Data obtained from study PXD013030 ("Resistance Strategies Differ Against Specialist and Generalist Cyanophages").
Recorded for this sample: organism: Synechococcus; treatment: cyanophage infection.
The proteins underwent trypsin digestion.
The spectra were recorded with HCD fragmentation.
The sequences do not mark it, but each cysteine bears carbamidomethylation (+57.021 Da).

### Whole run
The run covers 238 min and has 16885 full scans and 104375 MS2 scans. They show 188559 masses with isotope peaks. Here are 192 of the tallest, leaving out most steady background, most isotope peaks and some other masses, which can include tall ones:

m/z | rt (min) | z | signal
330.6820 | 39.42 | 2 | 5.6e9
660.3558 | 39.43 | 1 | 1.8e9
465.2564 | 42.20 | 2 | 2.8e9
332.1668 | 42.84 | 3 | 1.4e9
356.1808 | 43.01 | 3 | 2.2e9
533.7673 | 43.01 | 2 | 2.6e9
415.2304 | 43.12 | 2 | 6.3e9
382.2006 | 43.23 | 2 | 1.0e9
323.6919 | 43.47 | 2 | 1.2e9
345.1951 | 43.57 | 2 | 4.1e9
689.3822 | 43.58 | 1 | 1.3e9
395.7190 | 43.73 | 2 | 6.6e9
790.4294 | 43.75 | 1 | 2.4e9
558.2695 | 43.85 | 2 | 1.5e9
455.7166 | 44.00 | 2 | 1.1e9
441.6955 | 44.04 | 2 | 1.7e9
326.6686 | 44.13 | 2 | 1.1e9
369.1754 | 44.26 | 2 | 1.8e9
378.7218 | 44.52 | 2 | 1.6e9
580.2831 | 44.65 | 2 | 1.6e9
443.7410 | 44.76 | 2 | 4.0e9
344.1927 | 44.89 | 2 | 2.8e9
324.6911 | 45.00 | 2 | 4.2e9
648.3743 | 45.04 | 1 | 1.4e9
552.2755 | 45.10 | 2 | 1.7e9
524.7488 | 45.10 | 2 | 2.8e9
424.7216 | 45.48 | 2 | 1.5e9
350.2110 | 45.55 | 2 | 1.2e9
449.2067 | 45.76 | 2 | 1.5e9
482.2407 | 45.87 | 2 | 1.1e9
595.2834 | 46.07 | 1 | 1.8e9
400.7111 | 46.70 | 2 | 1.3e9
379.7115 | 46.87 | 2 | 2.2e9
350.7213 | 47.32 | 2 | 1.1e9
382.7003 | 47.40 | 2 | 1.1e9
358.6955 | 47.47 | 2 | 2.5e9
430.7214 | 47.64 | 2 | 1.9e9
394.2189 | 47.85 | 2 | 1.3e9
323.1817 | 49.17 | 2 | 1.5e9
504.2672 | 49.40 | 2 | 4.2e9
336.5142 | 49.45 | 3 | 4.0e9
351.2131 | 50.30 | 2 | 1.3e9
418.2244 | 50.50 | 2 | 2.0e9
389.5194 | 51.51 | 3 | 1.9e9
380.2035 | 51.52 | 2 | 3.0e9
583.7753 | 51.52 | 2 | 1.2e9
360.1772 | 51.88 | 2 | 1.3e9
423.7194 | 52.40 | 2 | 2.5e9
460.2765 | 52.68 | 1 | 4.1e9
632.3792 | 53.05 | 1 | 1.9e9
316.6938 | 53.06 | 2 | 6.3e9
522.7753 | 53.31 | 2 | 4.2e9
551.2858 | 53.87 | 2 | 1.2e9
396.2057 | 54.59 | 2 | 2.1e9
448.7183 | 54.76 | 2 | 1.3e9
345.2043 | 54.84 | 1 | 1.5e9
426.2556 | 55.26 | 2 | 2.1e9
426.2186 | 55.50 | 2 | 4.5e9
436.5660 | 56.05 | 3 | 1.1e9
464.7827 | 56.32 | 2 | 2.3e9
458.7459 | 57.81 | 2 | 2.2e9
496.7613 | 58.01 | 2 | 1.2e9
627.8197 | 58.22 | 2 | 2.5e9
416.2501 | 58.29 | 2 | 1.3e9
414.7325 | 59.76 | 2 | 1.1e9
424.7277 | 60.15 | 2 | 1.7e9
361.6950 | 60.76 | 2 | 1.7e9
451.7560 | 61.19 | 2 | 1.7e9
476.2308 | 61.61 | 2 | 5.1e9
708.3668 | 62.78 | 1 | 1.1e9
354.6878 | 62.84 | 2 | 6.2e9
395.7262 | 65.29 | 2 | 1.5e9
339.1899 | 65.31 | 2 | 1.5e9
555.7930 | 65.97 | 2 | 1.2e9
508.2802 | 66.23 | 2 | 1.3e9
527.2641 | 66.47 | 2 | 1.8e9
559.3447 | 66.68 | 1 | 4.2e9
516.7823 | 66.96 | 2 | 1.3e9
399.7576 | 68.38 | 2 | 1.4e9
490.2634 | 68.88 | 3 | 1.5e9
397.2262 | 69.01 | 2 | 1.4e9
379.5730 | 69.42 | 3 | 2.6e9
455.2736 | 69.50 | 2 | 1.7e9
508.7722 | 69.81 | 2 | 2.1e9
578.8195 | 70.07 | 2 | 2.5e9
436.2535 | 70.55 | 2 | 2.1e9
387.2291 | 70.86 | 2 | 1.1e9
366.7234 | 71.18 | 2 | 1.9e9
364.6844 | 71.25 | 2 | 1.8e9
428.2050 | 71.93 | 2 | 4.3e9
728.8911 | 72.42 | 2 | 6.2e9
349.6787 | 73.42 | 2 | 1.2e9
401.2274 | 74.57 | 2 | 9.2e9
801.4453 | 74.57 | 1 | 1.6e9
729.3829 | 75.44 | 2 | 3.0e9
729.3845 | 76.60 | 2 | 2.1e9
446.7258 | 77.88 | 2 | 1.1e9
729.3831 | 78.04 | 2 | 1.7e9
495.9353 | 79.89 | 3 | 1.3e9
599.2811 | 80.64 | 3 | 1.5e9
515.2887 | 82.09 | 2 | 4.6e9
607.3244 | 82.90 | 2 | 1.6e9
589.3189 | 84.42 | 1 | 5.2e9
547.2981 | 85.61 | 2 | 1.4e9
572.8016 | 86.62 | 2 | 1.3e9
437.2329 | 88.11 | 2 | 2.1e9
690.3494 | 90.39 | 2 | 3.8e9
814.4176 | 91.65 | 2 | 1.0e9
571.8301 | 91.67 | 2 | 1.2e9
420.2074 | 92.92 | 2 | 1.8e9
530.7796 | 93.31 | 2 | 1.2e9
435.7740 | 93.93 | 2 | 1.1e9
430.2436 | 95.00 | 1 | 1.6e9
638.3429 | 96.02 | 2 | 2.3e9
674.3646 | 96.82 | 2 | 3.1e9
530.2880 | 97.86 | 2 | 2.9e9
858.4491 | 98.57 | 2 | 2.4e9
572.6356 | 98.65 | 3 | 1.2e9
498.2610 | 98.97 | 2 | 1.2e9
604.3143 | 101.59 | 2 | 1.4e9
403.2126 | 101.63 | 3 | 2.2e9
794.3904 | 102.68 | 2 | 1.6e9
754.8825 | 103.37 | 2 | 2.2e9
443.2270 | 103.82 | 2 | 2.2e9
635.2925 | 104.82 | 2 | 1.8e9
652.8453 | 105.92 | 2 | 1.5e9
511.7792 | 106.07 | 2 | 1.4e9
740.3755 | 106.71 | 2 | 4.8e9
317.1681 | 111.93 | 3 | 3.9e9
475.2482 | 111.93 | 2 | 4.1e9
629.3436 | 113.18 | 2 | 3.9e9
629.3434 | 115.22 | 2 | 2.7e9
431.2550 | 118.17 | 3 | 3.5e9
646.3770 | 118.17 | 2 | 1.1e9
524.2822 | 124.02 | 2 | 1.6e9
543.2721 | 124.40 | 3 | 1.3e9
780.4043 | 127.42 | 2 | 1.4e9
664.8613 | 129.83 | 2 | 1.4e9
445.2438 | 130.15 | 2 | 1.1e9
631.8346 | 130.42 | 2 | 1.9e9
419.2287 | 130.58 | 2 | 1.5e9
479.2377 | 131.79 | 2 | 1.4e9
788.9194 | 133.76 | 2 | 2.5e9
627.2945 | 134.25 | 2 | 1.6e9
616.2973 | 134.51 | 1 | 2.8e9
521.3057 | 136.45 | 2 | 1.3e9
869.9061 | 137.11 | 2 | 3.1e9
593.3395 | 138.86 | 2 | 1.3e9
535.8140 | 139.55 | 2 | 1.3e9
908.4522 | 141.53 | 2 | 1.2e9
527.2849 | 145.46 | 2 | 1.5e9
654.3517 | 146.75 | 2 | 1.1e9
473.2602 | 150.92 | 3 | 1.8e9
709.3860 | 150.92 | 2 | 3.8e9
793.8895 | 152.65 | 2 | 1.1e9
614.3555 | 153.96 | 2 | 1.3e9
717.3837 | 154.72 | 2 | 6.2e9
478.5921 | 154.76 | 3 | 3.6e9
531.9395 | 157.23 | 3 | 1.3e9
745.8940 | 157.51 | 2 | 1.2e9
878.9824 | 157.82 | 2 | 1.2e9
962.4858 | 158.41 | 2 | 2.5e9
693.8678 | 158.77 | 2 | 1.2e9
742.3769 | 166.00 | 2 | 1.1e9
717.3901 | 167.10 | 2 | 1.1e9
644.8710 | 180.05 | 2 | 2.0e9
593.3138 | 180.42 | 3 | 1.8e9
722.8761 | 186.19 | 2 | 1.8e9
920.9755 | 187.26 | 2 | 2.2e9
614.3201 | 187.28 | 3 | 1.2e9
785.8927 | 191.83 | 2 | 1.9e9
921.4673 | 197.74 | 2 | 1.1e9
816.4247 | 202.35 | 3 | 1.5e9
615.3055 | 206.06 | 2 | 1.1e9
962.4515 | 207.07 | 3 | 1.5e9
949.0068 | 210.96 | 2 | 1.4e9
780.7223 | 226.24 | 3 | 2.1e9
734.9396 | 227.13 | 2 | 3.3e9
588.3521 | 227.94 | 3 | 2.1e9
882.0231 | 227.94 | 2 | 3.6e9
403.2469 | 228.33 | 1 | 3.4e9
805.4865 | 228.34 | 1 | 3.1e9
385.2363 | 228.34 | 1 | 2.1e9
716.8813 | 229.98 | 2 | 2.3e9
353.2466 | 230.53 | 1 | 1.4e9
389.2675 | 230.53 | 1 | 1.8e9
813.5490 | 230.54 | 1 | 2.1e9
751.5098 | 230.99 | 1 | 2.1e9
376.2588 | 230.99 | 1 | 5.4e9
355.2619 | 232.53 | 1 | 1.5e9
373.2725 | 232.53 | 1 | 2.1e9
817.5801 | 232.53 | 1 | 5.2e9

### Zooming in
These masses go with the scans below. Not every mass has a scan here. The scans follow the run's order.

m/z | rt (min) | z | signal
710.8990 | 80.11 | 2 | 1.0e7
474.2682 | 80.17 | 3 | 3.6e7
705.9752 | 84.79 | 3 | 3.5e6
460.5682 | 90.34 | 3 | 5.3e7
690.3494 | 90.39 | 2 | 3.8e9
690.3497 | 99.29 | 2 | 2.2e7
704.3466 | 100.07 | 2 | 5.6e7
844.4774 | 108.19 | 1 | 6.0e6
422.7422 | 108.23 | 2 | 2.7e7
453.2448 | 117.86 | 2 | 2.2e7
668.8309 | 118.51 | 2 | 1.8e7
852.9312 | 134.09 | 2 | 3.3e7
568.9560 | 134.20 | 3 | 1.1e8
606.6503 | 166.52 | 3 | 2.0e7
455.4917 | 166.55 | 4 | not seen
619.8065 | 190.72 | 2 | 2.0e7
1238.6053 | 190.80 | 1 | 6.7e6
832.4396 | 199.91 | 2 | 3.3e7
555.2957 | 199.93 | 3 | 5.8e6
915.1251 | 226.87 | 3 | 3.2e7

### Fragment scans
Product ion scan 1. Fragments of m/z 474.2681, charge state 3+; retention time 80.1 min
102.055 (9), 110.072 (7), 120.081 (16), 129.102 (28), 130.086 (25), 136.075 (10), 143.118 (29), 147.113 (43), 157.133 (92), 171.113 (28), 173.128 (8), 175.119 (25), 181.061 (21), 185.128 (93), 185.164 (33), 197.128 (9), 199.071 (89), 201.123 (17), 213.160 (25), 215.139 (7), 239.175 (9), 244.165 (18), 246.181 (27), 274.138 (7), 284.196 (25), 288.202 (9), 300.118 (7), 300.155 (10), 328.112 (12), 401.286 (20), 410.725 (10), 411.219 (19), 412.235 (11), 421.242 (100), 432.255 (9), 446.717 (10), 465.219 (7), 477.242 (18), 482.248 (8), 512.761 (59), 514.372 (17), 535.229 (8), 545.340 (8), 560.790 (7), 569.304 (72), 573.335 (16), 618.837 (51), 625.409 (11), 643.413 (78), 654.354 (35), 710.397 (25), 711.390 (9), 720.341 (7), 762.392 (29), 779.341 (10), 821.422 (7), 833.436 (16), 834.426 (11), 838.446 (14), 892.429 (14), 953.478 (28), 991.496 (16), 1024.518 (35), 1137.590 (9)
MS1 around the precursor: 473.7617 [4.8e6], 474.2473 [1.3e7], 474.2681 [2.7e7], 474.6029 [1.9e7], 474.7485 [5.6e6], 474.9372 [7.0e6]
Best candidate: IAVLADQHNNVVK
Estimated confidence: high, 99%
Close rivals: -
Labelled peaks:
185.128,b_2
157.133,a_2
569.304,y_10++
512.761,y_9++
618.837,y_11++
147.113,y_1
1024.518,y_9
654.354,y_12++
185.164,internal VL-CO
143.118,internal AV-CO
129.102,y_1-H2O
171.113,internal AV
953.478,y_8
246.181,y_2
130.086,y_1-NH3
710.397,y_6
213.160,internal VL
284.196,b_3
411.219,y_7-NH3++
477.242,y_8++
573.335,y_5
838.446,y_7
300.155,internal LAD
1137.590,y_10
173.128,y_3++
560.790,y_10-NH3++
110.072,imm. H
465.219,internal HNNV
821.422,y_7-NH3

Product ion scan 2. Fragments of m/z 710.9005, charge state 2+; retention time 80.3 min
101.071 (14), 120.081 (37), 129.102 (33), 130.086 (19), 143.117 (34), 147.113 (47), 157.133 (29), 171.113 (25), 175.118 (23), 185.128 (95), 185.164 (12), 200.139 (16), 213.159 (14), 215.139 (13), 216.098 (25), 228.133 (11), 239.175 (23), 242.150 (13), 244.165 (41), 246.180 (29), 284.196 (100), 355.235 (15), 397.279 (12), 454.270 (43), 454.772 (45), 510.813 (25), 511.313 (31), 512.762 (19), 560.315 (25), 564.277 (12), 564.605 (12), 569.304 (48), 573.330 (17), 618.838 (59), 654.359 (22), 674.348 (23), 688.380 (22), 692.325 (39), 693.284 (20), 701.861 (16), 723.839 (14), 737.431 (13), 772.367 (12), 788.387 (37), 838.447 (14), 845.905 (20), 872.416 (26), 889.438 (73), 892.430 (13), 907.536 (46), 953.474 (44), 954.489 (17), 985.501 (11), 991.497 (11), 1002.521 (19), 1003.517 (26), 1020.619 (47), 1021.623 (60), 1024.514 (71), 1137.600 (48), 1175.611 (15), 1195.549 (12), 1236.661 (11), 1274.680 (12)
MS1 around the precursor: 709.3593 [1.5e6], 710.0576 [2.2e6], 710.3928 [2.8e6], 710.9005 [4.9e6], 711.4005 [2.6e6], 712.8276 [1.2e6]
Same neutral mass as scan 1, at another charge and at about the same time. Recurring here: scan 1's y_7, y_8, y_9, y_9++, y_10, y_10++, y_11++ and y_12++.
Best candidate: IAVLADQHNNVVK
Estimated confidence: high, 99%
Close rivals: -
Labelled peaks:
284.196,b_3
185.128,b_2
1024.514,y_9
618.838,y_11++
1137.600,y_10
569.304,y_10++
147.113,y_1
953.474,y_8
129.102,y_1-H2O
157.133,a_2
246.180,y_2
654.359,y_12++
130.086,y_1-NH3
512.762,y_9++
573.330,y_5
1175.611,b_11
355.235,internal AVLA
101.071,imm. Q
838.447,y_7
397.279,b_4
1274.680,b_12
1236.661,y_11

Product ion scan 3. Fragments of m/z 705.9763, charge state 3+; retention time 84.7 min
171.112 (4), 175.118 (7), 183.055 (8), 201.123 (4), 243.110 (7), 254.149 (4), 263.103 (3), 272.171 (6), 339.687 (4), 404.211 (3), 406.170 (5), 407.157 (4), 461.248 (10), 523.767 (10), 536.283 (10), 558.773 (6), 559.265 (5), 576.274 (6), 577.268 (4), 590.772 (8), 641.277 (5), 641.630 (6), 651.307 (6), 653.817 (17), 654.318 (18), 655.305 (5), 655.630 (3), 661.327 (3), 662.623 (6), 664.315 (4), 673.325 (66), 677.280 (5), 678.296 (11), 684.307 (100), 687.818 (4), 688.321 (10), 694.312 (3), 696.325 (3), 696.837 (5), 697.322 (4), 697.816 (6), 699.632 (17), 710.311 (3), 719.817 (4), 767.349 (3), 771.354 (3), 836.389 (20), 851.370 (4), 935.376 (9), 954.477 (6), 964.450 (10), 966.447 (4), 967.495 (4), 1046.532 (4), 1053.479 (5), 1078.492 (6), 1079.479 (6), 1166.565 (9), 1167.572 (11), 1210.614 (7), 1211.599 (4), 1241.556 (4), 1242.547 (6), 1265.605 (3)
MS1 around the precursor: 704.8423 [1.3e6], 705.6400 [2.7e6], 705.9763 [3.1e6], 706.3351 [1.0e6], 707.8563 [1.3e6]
Best candidate: EERFDEEPM(+15.99)EESYRPR picked at isotope +1
Estimated confidence: fairly high, 85%
Close rivals: -
Labelled peaks:
684.307,precursor-CH4SO+++
699.632,precursor-H2O+++
688.321,y_11-CH4SO++ iso1
935.376,b_7
590.772,y_9++
175.118,y_1
662.623,y_15+++
272.171,y_2
558.773,y_9-CH4SO++
677.280,b_5
655.305,y_10++
339.687,y_5++
687.818,y_11-CH4SO++
719.817,y_11++
404.211,y_6++

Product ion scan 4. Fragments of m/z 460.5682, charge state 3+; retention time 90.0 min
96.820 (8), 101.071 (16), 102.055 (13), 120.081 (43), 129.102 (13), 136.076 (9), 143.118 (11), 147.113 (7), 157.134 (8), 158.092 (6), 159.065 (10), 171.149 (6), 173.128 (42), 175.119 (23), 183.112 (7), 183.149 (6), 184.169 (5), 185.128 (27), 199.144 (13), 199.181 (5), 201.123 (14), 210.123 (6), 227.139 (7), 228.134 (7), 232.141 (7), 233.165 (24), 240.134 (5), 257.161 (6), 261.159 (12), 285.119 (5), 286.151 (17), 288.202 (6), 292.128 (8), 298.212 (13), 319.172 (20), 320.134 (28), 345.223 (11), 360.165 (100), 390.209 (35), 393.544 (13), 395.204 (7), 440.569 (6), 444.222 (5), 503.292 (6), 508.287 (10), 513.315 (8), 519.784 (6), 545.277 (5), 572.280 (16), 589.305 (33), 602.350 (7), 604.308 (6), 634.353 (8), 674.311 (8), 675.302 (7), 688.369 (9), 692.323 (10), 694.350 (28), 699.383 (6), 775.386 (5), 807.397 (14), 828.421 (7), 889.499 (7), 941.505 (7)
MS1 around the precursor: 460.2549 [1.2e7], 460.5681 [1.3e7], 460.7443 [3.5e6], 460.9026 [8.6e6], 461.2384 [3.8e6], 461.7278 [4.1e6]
Best candidate: FLSNTEVQAASGR
Estimated confidence: high, 99%
Close rivals: -
Labelled peaks:
120.081,imm. F
390.209,y_4
589.305,y_6
233.165,a_2
175.119,y_1
319.172,y_3
286.151,y_6-H2O++
572.280,y_6-NH3
101.071,imm. Q
102.055,imm. E
261.159,b_2
692.323,b_6
688.369,y_7
674.311,b_6-H2O
232.141,y_2
675.302,b_6-NH3
158.092,y_1-NH3
444.222,b_4-H2O

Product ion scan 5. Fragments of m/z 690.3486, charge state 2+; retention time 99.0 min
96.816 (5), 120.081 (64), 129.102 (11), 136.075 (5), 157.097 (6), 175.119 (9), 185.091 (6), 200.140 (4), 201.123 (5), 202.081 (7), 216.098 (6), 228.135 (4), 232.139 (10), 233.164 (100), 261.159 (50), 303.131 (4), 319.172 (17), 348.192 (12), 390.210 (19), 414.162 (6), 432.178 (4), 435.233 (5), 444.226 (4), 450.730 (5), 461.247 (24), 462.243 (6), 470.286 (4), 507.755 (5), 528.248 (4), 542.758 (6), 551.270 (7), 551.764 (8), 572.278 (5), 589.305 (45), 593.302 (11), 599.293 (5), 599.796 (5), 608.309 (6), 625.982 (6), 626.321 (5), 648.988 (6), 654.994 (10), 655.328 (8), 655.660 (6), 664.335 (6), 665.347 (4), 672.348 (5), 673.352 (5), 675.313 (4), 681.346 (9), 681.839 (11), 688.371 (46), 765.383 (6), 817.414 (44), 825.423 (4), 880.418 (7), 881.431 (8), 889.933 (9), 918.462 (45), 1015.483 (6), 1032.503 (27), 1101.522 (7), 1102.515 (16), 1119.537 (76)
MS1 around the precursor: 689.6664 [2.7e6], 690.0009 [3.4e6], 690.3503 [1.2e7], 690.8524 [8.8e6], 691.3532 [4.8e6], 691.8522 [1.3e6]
The same neutral mass as scan 4, at another charge, but 9 min later. The peaks in common include scan 4's b_2, y_1, y_2, y_3, y_4, y_6 and y_7.
Best candidate: FLSNTEVQAASGR
Estimated confidence: high, 99%
Close rivals: -
Labelled peaks:
233.164,a_2
1119.537,y_11
120.081,imm. F
261.159,b_2
688.371,y_7
918.462,y_9
589.305,y_6
817.414,y_8
1032.503,y_10
461.247,y_5
390.210,y_4
319.172,y_3
1102.515,y_11-NH3
348.192,b_3
681.839,precursor-NH3++
232.139,y_2
681.346,precursor-H2O++
175.119,y_1
551.764,y_11-NH3++
202.081,internal SN
551.270,y_11-H2O++
1101.522,y_11-H2O
216.098,internal NT
1015.483,y_10-NH3
450.730,y_9-H2O++
201.123,internal LS
572.278,y_6-NH3
507.755,y_10-H2O++
444.226,b_4-H2O
303.131,internal SNT
200.140,internal VQ-CO
228.135,internal VQ

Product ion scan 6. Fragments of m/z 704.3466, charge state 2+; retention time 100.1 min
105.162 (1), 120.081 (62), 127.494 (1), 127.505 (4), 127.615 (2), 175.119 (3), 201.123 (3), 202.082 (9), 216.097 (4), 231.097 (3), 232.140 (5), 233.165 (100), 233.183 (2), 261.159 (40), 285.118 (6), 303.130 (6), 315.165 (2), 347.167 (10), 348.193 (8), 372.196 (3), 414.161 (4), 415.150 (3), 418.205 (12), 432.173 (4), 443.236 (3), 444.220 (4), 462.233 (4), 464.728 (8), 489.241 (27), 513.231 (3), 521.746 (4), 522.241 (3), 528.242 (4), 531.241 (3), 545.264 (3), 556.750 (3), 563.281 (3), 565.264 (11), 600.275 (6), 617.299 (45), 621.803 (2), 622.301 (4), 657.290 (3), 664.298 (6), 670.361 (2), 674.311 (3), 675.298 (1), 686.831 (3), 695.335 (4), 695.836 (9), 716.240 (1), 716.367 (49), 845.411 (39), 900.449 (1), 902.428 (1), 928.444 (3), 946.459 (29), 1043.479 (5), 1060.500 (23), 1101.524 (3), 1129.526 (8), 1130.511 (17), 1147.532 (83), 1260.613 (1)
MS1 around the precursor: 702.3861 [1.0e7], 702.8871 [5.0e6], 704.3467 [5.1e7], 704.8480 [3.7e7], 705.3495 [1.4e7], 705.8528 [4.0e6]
Relative to scan 4, the neutral mass is about 28.00 Da heavier. The peaks in common include that scan's b_2, y_1 and y_2. Shifted by that mass: scan 4's y_3 to 347.167, y_4 to 418.205, y_6 to 617.299, y_7 to 716.367.
Best candidate: FLSNTEVQAAS(+27.99)GR
Estimated confidence: fairly high, 90%
Close rivals: -
Labelled peaks:
233.165,a_2
1147.532,y_11
120.081,imm. F
716.367,y_7
617.299,y_6
261.159,b_2
845.411,y_8
946.459,y_9
489.241,y_5
1060.500,y_10
1130.511,y_11-NH3
418.205,y_4
565.264,y_11-H2O++
347.167,y_3
695.836,precursor-NH3++
202.082,internal SN
1129.526,y_11-H2O
464.728,y_9-H2O++
348.193,b_3
303.130,internal SNT
600.275,y_6-NH3
285.118,internal SNT-H2O
1043.479,y_10-NH3
232.140,y_2
432.173,internal SNTE
216.097,internal NT
695.335,precursor-H2O++
521.746,y_10-H2O++
462.233,b_4
622.301,y_12-NH3++
444.220,b_4-H2O
201.123,internal LS
928.444,y_9-H2O
522.241,y_10-NH3++
175.119,y_1
563.281,b_5
231.097,internal TE
674.311,b_6-H2O
621.803,y_12-H2O++
315.165,internal LSN
1260.613,y_12
902.428,b_8-NH3
675.298,b_6-NH3

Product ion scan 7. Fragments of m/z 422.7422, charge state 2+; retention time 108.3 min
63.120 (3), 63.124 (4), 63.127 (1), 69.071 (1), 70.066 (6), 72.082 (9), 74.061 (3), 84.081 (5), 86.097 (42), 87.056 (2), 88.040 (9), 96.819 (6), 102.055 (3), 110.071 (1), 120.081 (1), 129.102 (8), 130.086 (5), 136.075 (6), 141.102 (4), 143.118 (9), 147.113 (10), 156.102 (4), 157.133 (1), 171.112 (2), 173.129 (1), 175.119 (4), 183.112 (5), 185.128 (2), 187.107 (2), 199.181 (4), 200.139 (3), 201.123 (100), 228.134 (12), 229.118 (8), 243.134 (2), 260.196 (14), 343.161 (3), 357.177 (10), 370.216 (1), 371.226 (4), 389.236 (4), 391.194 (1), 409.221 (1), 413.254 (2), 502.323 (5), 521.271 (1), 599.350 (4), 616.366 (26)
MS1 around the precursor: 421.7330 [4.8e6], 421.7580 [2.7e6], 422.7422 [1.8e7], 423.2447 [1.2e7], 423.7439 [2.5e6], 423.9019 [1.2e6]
Best candidate: DINLEIK
Estimated confidence: high, 99%
Close rivals: -
Labelled peaks:
201.123,a_2
86.097,imm. L/I
616.366,y_5
260.196,y_2
228.134,internal IN
357.177,internal NLE
147.113,y_1
88.040,a_1
129.102,y_1-H2O
229.118,b_2
130.086,y_1-NH3
84.081,imm. K-NH3
502.323,y_4
371.226,y_3-H2O
389.236,y_3
200.139,internal IN-CO
343.161,b_3
102.055,imm. E
87.056,imm. N
243.134,internal LE

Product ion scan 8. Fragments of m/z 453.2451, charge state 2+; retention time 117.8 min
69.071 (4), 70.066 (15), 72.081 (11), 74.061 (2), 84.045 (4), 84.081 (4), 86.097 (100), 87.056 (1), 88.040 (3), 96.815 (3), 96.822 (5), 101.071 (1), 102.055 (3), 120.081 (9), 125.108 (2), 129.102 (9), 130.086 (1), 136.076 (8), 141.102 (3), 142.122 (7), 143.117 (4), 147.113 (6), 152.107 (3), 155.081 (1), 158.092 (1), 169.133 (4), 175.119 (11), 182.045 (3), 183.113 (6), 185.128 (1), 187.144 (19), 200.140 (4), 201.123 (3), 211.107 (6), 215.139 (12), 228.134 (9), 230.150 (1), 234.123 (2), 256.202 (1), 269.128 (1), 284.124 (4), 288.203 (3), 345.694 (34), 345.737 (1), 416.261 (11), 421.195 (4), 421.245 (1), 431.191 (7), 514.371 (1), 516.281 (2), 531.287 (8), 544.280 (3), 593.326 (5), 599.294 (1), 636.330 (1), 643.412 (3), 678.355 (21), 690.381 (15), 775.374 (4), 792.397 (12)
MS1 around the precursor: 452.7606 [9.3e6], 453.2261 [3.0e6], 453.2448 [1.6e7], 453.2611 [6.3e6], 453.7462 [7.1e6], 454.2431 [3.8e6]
Best candidate: INFDQLR
Estimated confidence: high, 99%
Close rivals: -
Labelled peaks:
86.097,imm. L/I
678.355,y_5
792.397,y_6
175.119,y_1
416.261,y_3
228.134,b_2
120.081,imm. F
531.287,y_4
211.107,b_2-NH3
775.374,y_6-NH3
84.045,imm. Q-NH3
200.140,a_2
288.203,y_2
88.040,imm. D
101.071,imm. Q
87.056,imm. N
158.092,y_1-NH3

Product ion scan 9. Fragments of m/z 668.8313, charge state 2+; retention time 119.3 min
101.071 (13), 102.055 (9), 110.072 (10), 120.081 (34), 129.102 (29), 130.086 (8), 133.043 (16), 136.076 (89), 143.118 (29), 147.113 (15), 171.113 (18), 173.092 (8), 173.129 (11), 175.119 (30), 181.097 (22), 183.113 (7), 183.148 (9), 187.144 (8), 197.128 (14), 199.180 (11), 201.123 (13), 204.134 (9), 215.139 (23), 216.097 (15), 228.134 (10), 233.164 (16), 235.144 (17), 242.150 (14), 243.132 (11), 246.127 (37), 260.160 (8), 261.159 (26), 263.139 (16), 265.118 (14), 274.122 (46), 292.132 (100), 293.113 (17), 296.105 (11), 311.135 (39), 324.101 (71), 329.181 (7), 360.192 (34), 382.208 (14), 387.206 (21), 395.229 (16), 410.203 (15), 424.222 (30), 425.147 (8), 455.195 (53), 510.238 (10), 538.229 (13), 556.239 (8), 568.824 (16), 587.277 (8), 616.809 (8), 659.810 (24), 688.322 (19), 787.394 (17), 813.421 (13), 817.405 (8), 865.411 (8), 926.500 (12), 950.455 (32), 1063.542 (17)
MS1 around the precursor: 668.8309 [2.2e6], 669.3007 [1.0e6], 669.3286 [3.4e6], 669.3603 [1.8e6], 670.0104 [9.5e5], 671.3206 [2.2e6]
Best candidate: CLIYVTPDAER
Estimated confidence: high, 99%
Close rivals: -
Labelled peaks:
136.076,imm. Y
274.122,b_2
246.127,a_2
950.455,y_8
175.119,y_1
387.206,b_3
688.322,y_6
1063.542,y_9
787.394,y_7
133.043,a_1
102.055,imm. E
587.277,y_5

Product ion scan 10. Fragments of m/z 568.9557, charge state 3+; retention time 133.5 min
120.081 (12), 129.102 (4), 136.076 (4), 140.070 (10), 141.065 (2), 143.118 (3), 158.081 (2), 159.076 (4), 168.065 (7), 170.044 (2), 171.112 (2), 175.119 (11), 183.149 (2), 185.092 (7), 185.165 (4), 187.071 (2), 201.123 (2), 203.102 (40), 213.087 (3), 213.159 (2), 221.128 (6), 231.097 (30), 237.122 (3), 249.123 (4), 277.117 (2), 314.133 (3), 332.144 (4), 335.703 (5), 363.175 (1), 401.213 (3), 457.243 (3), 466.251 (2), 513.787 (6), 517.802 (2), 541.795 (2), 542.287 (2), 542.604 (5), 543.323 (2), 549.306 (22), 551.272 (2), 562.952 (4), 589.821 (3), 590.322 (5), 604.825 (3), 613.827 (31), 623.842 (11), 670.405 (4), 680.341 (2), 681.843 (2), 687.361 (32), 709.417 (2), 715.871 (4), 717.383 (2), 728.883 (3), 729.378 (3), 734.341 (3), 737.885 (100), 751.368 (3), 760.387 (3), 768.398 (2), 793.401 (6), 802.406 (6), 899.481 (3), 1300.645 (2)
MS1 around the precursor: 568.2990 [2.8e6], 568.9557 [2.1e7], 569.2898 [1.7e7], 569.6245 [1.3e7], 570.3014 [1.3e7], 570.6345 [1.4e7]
Best candidate: TETFEALQDRIPER
Estimated confidence: high, 99%
Close rivals: -
Labelled peaks:
737.885,y_12++
203.102,a_2
687.361,y_11++
613.827,y_10++
231.097,b_2
549.306,y_9++
120.081,imm. F
175.119,y_1
221.128,internal TF-CO
802.406,y_13++
513.787,y_8++
793.401,y_13-H2O++
335.703,y_5++
249.123,internal TF
332.144,b_3
670.405,y_5
562.952,precursor-H2O+++
213.087,b_2-H2O
729.378,y_12-NH3++
401.213,y_3
728.883,y_12-H2O++
457.243,y_7++
604.825,y_10-H2O++
314.133,b_3-H2O
277.117,internal FE
768.398,y_6-NH3

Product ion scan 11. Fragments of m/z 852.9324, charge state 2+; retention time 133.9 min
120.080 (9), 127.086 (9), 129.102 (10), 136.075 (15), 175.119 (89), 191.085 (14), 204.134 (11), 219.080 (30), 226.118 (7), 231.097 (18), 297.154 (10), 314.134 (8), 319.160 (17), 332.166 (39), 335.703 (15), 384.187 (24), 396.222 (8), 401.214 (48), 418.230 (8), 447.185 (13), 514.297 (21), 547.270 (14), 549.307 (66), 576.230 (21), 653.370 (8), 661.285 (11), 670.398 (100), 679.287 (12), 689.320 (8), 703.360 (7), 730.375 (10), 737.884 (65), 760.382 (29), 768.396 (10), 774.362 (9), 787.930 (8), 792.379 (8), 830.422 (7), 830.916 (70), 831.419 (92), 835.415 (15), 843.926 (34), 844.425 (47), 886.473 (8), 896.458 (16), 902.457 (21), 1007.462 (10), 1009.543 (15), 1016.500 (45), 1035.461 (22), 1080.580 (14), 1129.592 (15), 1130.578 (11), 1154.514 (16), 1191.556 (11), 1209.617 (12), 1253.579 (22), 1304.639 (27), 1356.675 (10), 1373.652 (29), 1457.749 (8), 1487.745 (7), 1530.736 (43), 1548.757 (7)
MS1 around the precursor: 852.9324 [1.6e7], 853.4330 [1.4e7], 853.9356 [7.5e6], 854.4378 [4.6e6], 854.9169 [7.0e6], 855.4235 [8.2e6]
Same neutral mass as scan 10, in a different charge state and at about the same time. Recurring here: scan 10's b_2, y_1, y_3, y_5, y_9++ and y_12++.
Best candidate: TETFEALQDRIPER
Estimated confidence: high, 99%
Close rivals: -
Labelled peaks:
670.398,y_5
175.119,y_1
549.307,y_9++
737.884,y_12++
401.214,y_3
844.425,precursor-NH3++
1530.736,b_13
843.926,precursor-H2O++
1304.639,b_11
384.187,y_3-NH3
1035.461,b_9
514.297,y_4
231.097,b_2
896.458,y_7-NH3
1009.543,y_8-NH3
1080.580,y_9-NH3
679.287,b_6
1209.617,y_10-NH3
661.285,b_6-H2O
1191.556,b_10
1007.462,a_9
768.396,y_6-NH3
1356.675,y_11-NH3
120.080,imm. F
774.362,b_7-H2O
1457.749,y_12-NH3
653.370,y_5-NH3
314.134,b_3-H2O
792.379,b_7

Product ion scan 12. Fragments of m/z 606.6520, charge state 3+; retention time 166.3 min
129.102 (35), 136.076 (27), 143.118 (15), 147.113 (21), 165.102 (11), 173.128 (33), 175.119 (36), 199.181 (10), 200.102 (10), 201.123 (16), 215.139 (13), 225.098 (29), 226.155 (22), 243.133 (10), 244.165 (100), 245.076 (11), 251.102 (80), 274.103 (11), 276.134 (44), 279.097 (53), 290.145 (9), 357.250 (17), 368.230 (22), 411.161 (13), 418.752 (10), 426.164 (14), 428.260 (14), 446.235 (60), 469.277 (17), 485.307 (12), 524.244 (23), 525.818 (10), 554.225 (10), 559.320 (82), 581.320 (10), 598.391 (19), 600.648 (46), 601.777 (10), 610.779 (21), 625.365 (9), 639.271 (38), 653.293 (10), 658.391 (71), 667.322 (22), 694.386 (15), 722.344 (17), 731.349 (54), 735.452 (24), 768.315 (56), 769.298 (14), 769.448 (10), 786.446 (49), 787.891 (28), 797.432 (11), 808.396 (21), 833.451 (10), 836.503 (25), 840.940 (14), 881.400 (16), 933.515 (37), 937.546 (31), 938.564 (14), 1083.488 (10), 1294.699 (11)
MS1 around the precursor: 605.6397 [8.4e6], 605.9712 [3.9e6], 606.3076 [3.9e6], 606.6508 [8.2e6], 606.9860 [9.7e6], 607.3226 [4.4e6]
Best candidate: HSDAIDELTTHLQLPK
Estimated confidence: high, 99%
Close rivals: -
Labelled peaks:
244.165,y_2
768.315,b_7
731.349,b_13++
600.648,precursor-H2O+++
639.271,b_6
129.102,y_1-H2O
937.546,y_8
225.098,b_2
787.891,b_14++
836.503,y_7
735.452,y_6
524.244,b_5
368.230,y_6++
667.322,b_12++
226.155,y_2-H2O
147.113,y_1
610.779,b_11++
598.391,y_5
722.344,b_13-H2O++
469.277,y_8++
357.250,y_3
881.400,b_8
840.940,y_15++
215.139,internal LT
411.161,b_4
485.307,y_4
245.076,internal DE
797.432,y_14++
274.103,internal SDA
1294.699,y_11
418.752,y_7++
525.818,y_9++
601.777,b_11-H2O++
1083.488,b_10
243.133,internal EL

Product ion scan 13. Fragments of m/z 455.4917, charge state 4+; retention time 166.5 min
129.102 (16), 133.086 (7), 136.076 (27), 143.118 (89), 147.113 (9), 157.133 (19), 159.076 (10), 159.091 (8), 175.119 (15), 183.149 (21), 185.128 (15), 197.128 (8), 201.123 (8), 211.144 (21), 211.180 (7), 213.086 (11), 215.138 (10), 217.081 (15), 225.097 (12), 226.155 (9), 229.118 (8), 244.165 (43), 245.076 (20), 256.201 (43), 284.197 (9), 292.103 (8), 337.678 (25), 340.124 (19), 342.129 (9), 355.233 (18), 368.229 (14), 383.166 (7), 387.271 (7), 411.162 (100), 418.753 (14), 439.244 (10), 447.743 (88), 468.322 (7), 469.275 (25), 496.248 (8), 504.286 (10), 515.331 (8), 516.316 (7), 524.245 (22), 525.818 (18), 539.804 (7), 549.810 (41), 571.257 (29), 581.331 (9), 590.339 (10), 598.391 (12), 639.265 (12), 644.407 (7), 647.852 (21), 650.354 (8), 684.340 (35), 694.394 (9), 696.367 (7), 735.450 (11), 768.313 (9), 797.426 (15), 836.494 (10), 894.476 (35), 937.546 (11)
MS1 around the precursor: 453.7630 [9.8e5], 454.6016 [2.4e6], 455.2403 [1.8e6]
Best candidate: HSDAIDELTTHLQLPK picked at isotope +1
Estimated confidence: high, 99%
Close rivals: -
Labelled peaks:
411.162,b_4
244.165,y_2
469.275,y_8++
524.245,b_5
647.852,y_11++
340.124,b_3
355.233,internal LQL
525.818,y_9++
129.102,y_1-H2O
797.426,y_14++
368.229,y_6++
418.753,y_7++
639.265,b_6
598.391,y_5
225.097,b_2
937.546,y_8
735.450,y_6
836.494,y_7
590.339,y_10++
226.155,y_2-H2O
581.331,y_10-H2O++
768.313,b_7
147.113,y_1
496.248,a_5
383.166,a_4

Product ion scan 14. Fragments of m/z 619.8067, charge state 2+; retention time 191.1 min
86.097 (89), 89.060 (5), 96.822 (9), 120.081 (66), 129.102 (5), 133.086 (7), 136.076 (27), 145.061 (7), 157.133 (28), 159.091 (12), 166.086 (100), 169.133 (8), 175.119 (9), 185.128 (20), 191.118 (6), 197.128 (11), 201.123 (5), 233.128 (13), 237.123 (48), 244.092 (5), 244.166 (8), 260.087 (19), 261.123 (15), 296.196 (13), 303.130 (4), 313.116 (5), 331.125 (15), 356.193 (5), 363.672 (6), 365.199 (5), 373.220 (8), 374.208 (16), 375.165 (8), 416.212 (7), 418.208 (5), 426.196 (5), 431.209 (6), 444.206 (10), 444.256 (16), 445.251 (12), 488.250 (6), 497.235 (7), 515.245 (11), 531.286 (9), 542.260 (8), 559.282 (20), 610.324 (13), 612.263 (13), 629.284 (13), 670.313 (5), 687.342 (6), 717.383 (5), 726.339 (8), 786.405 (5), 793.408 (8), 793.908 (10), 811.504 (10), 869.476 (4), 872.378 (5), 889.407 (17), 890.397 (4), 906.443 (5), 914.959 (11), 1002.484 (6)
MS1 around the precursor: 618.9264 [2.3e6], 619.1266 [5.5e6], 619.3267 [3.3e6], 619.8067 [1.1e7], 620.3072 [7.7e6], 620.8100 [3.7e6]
Best candidate: SGDALANPYLAF
Estimated confidence: high, 99%
Close rivals: -
Labelled peaks:
166.086,y_1
86.097,imm. L/I
120.081,imm. F
237.123,y_2
157.133,internal AL-CO
136.076,imm. Y
185.128,internal AL
260.087,b_3
889.407,b_9
374.208,internal PYL
261.123,internal PY
331.125,b_4
610.324,y_5
629.284,b_7
233.128,internal PY-CO
612.263,b_7-NH3
515.245,b_6
444.206,b_5
726.339,b_8
375.165,internal NPY
145.061,b_2
497.235,b_6-H2O
416.212,a_5
1002.484,b_10
488.250,internal NPYL
872.378,b_9-NH3
426.196,b_5-H2O
244.092,internal GDA
313.116,b_4-H2O
303.130,a_4

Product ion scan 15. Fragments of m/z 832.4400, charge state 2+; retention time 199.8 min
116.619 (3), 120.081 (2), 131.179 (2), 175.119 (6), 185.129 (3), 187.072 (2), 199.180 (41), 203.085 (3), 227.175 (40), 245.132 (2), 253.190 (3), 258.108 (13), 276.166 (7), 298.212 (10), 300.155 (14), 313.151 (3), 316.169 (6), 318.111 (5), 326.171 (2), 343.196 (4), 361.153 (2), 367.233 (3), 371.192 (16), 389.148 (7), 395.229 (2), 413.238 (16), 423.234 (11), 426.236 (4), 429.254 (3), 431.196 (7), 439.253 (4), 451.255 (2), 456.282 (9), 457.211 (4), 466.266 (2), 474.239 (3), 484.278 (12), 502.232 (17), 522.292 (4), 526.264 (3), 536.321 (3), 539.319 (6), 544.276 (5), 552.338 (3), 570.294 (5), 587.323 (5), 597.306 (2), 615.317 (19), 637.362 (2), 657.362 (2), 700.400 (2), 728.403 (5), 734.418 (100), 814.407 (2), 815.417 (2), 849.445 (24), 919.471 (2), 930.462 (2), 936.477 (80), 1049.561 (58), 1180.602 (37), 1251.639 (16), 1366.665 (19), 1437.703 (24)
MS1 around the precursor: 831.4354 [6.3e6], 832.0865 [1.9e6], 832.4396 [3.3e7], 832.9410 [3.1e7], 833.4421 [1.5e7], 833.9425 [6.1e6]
Best candidate: LLADAMLSDPTLFTR
Estimated confidence: high, 99%
Close rivals: -
Labelled peaks:
734.418,y_6
936.477,y_8
1049.561,y_9
199.180,a_2
227.175,b_2
1180.602,y_10
849.445,y_7
1437.703,y_13
615.317,b_6
1366.665,y_12
371.192,internal LADA
1251.639,y_11
413.238,b_4
300.155,internal LAD
258.108,internal ADA
484.278,b_5
423.234,y_3
298.212,b_3
456.282,a_5
276.166,y_2
389.148,internal ADAM
431.196,internal DAML
316.169,internal AML
175.119,y_1
587.323,a_6
318.111,internal DAM
728.403,b_7
185.129,internal LA
536.321,y_4
203.085,internal AM
597.306,b_6-H2O
466.266,b_5-H2O
187.072,internal AD
700.400,a_7
395.229,b_4-H2O
637.362,y_5
245.132,internal ML
120.081,imm. F
930.462,b_9

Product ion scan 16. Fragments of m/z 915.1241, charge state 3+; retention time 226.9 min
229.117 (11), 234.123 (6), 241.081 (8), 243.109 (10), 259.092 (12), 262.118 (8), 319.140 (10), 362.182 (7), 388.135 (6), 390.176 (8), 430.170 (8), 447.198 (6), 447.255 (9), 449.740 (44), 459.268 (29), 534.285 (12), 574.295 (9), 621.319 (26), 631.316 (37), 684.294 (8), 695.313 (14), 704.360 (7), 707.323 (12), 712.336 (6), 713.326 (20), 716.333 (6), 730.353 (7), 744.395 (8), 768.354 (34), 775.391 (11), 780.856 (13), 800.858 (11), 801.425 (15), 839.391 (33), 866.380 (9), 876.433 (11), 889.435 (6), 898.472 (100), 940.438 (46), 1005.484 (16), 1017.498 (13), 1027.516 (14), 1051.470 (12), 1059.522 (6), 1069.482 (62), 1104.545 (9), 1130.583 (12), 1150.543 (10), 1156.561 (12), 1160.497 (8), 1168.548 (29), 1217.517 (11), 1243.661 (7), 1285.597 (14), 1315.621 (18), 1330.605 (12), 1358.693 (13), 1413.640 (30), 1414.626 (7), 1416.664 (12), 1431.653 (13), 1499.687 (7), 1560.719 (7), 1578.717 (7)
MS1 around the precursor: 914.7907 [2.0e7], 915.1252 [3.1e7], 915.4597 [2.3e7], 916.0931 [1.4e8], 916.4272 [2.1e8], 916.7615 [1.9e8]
Best candidate: NFGIESLQQILDVEEEPGLGN(+0.98)GGLGR picked at isotope +1
Estimated confidence: medium, 70%
Close rivals: -
Labelled peaks:
898.472,y_10
449.740,y_10++
631.316,y_7
459.268,y_5
801.425,y_9
1027.516,y_11
1285.597,y_13
1017.498,b_9
1358.693,b_12
1156.561,y_12
1130.583,b_10
319.140,b_3
574.295,y_6
262.118,b_2
744.395,y_8
1243.661,b_11
1499.687,y_15
889.435,b_8
388.135,internal EEE
234.123,a_2

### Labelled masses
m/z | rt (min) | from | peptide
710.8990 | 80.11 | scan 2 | IAVLADQHNNVVK
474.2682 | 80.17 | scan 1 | IAVLADQHNNVVK
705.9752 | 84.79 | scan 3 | EERFDEEPM(+15.99)EESYRPR picked at isotope +1
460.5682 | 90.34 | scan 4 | FLSNTEVQAASGR
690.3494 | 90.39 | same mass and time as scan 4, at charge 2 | FLSNTEVQAASGR
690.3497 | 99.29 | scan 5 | FLSNTEVQAASGR
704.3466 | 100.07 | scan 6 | FLSNTEVQAAS(+27.99)GR
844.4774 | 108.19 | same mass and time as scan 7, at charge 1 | DINLEIK
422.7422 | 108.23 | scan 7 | DINLEIK
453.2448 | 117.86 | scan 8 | INFDQLR
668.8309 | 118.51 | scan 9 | CLIYVTPDAER
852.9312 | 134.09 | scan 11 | TETFEALQDRIPER
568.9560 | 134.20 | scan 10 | TETFEALQDRIPER
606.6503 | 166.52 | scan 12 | HSDAIDELTTHLQLPK
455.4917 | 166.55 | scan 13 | HSDAIDELTTHLQLPK picked at isotope +1
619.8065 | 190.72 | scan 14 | SGDALANPYLAF
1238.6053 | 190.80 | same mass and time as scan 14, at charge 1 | SGDALANPYLAF
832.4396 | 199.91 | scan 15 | LLADAMLSDPTLFTR
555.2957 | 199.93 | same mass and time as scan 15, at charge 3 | LLADAMLSDPTLFTR
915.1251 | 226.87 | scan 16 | NFGIESLQQILDVEEEPGLGN(+0.98)GGLGR picked at isotope +1 (uncertain)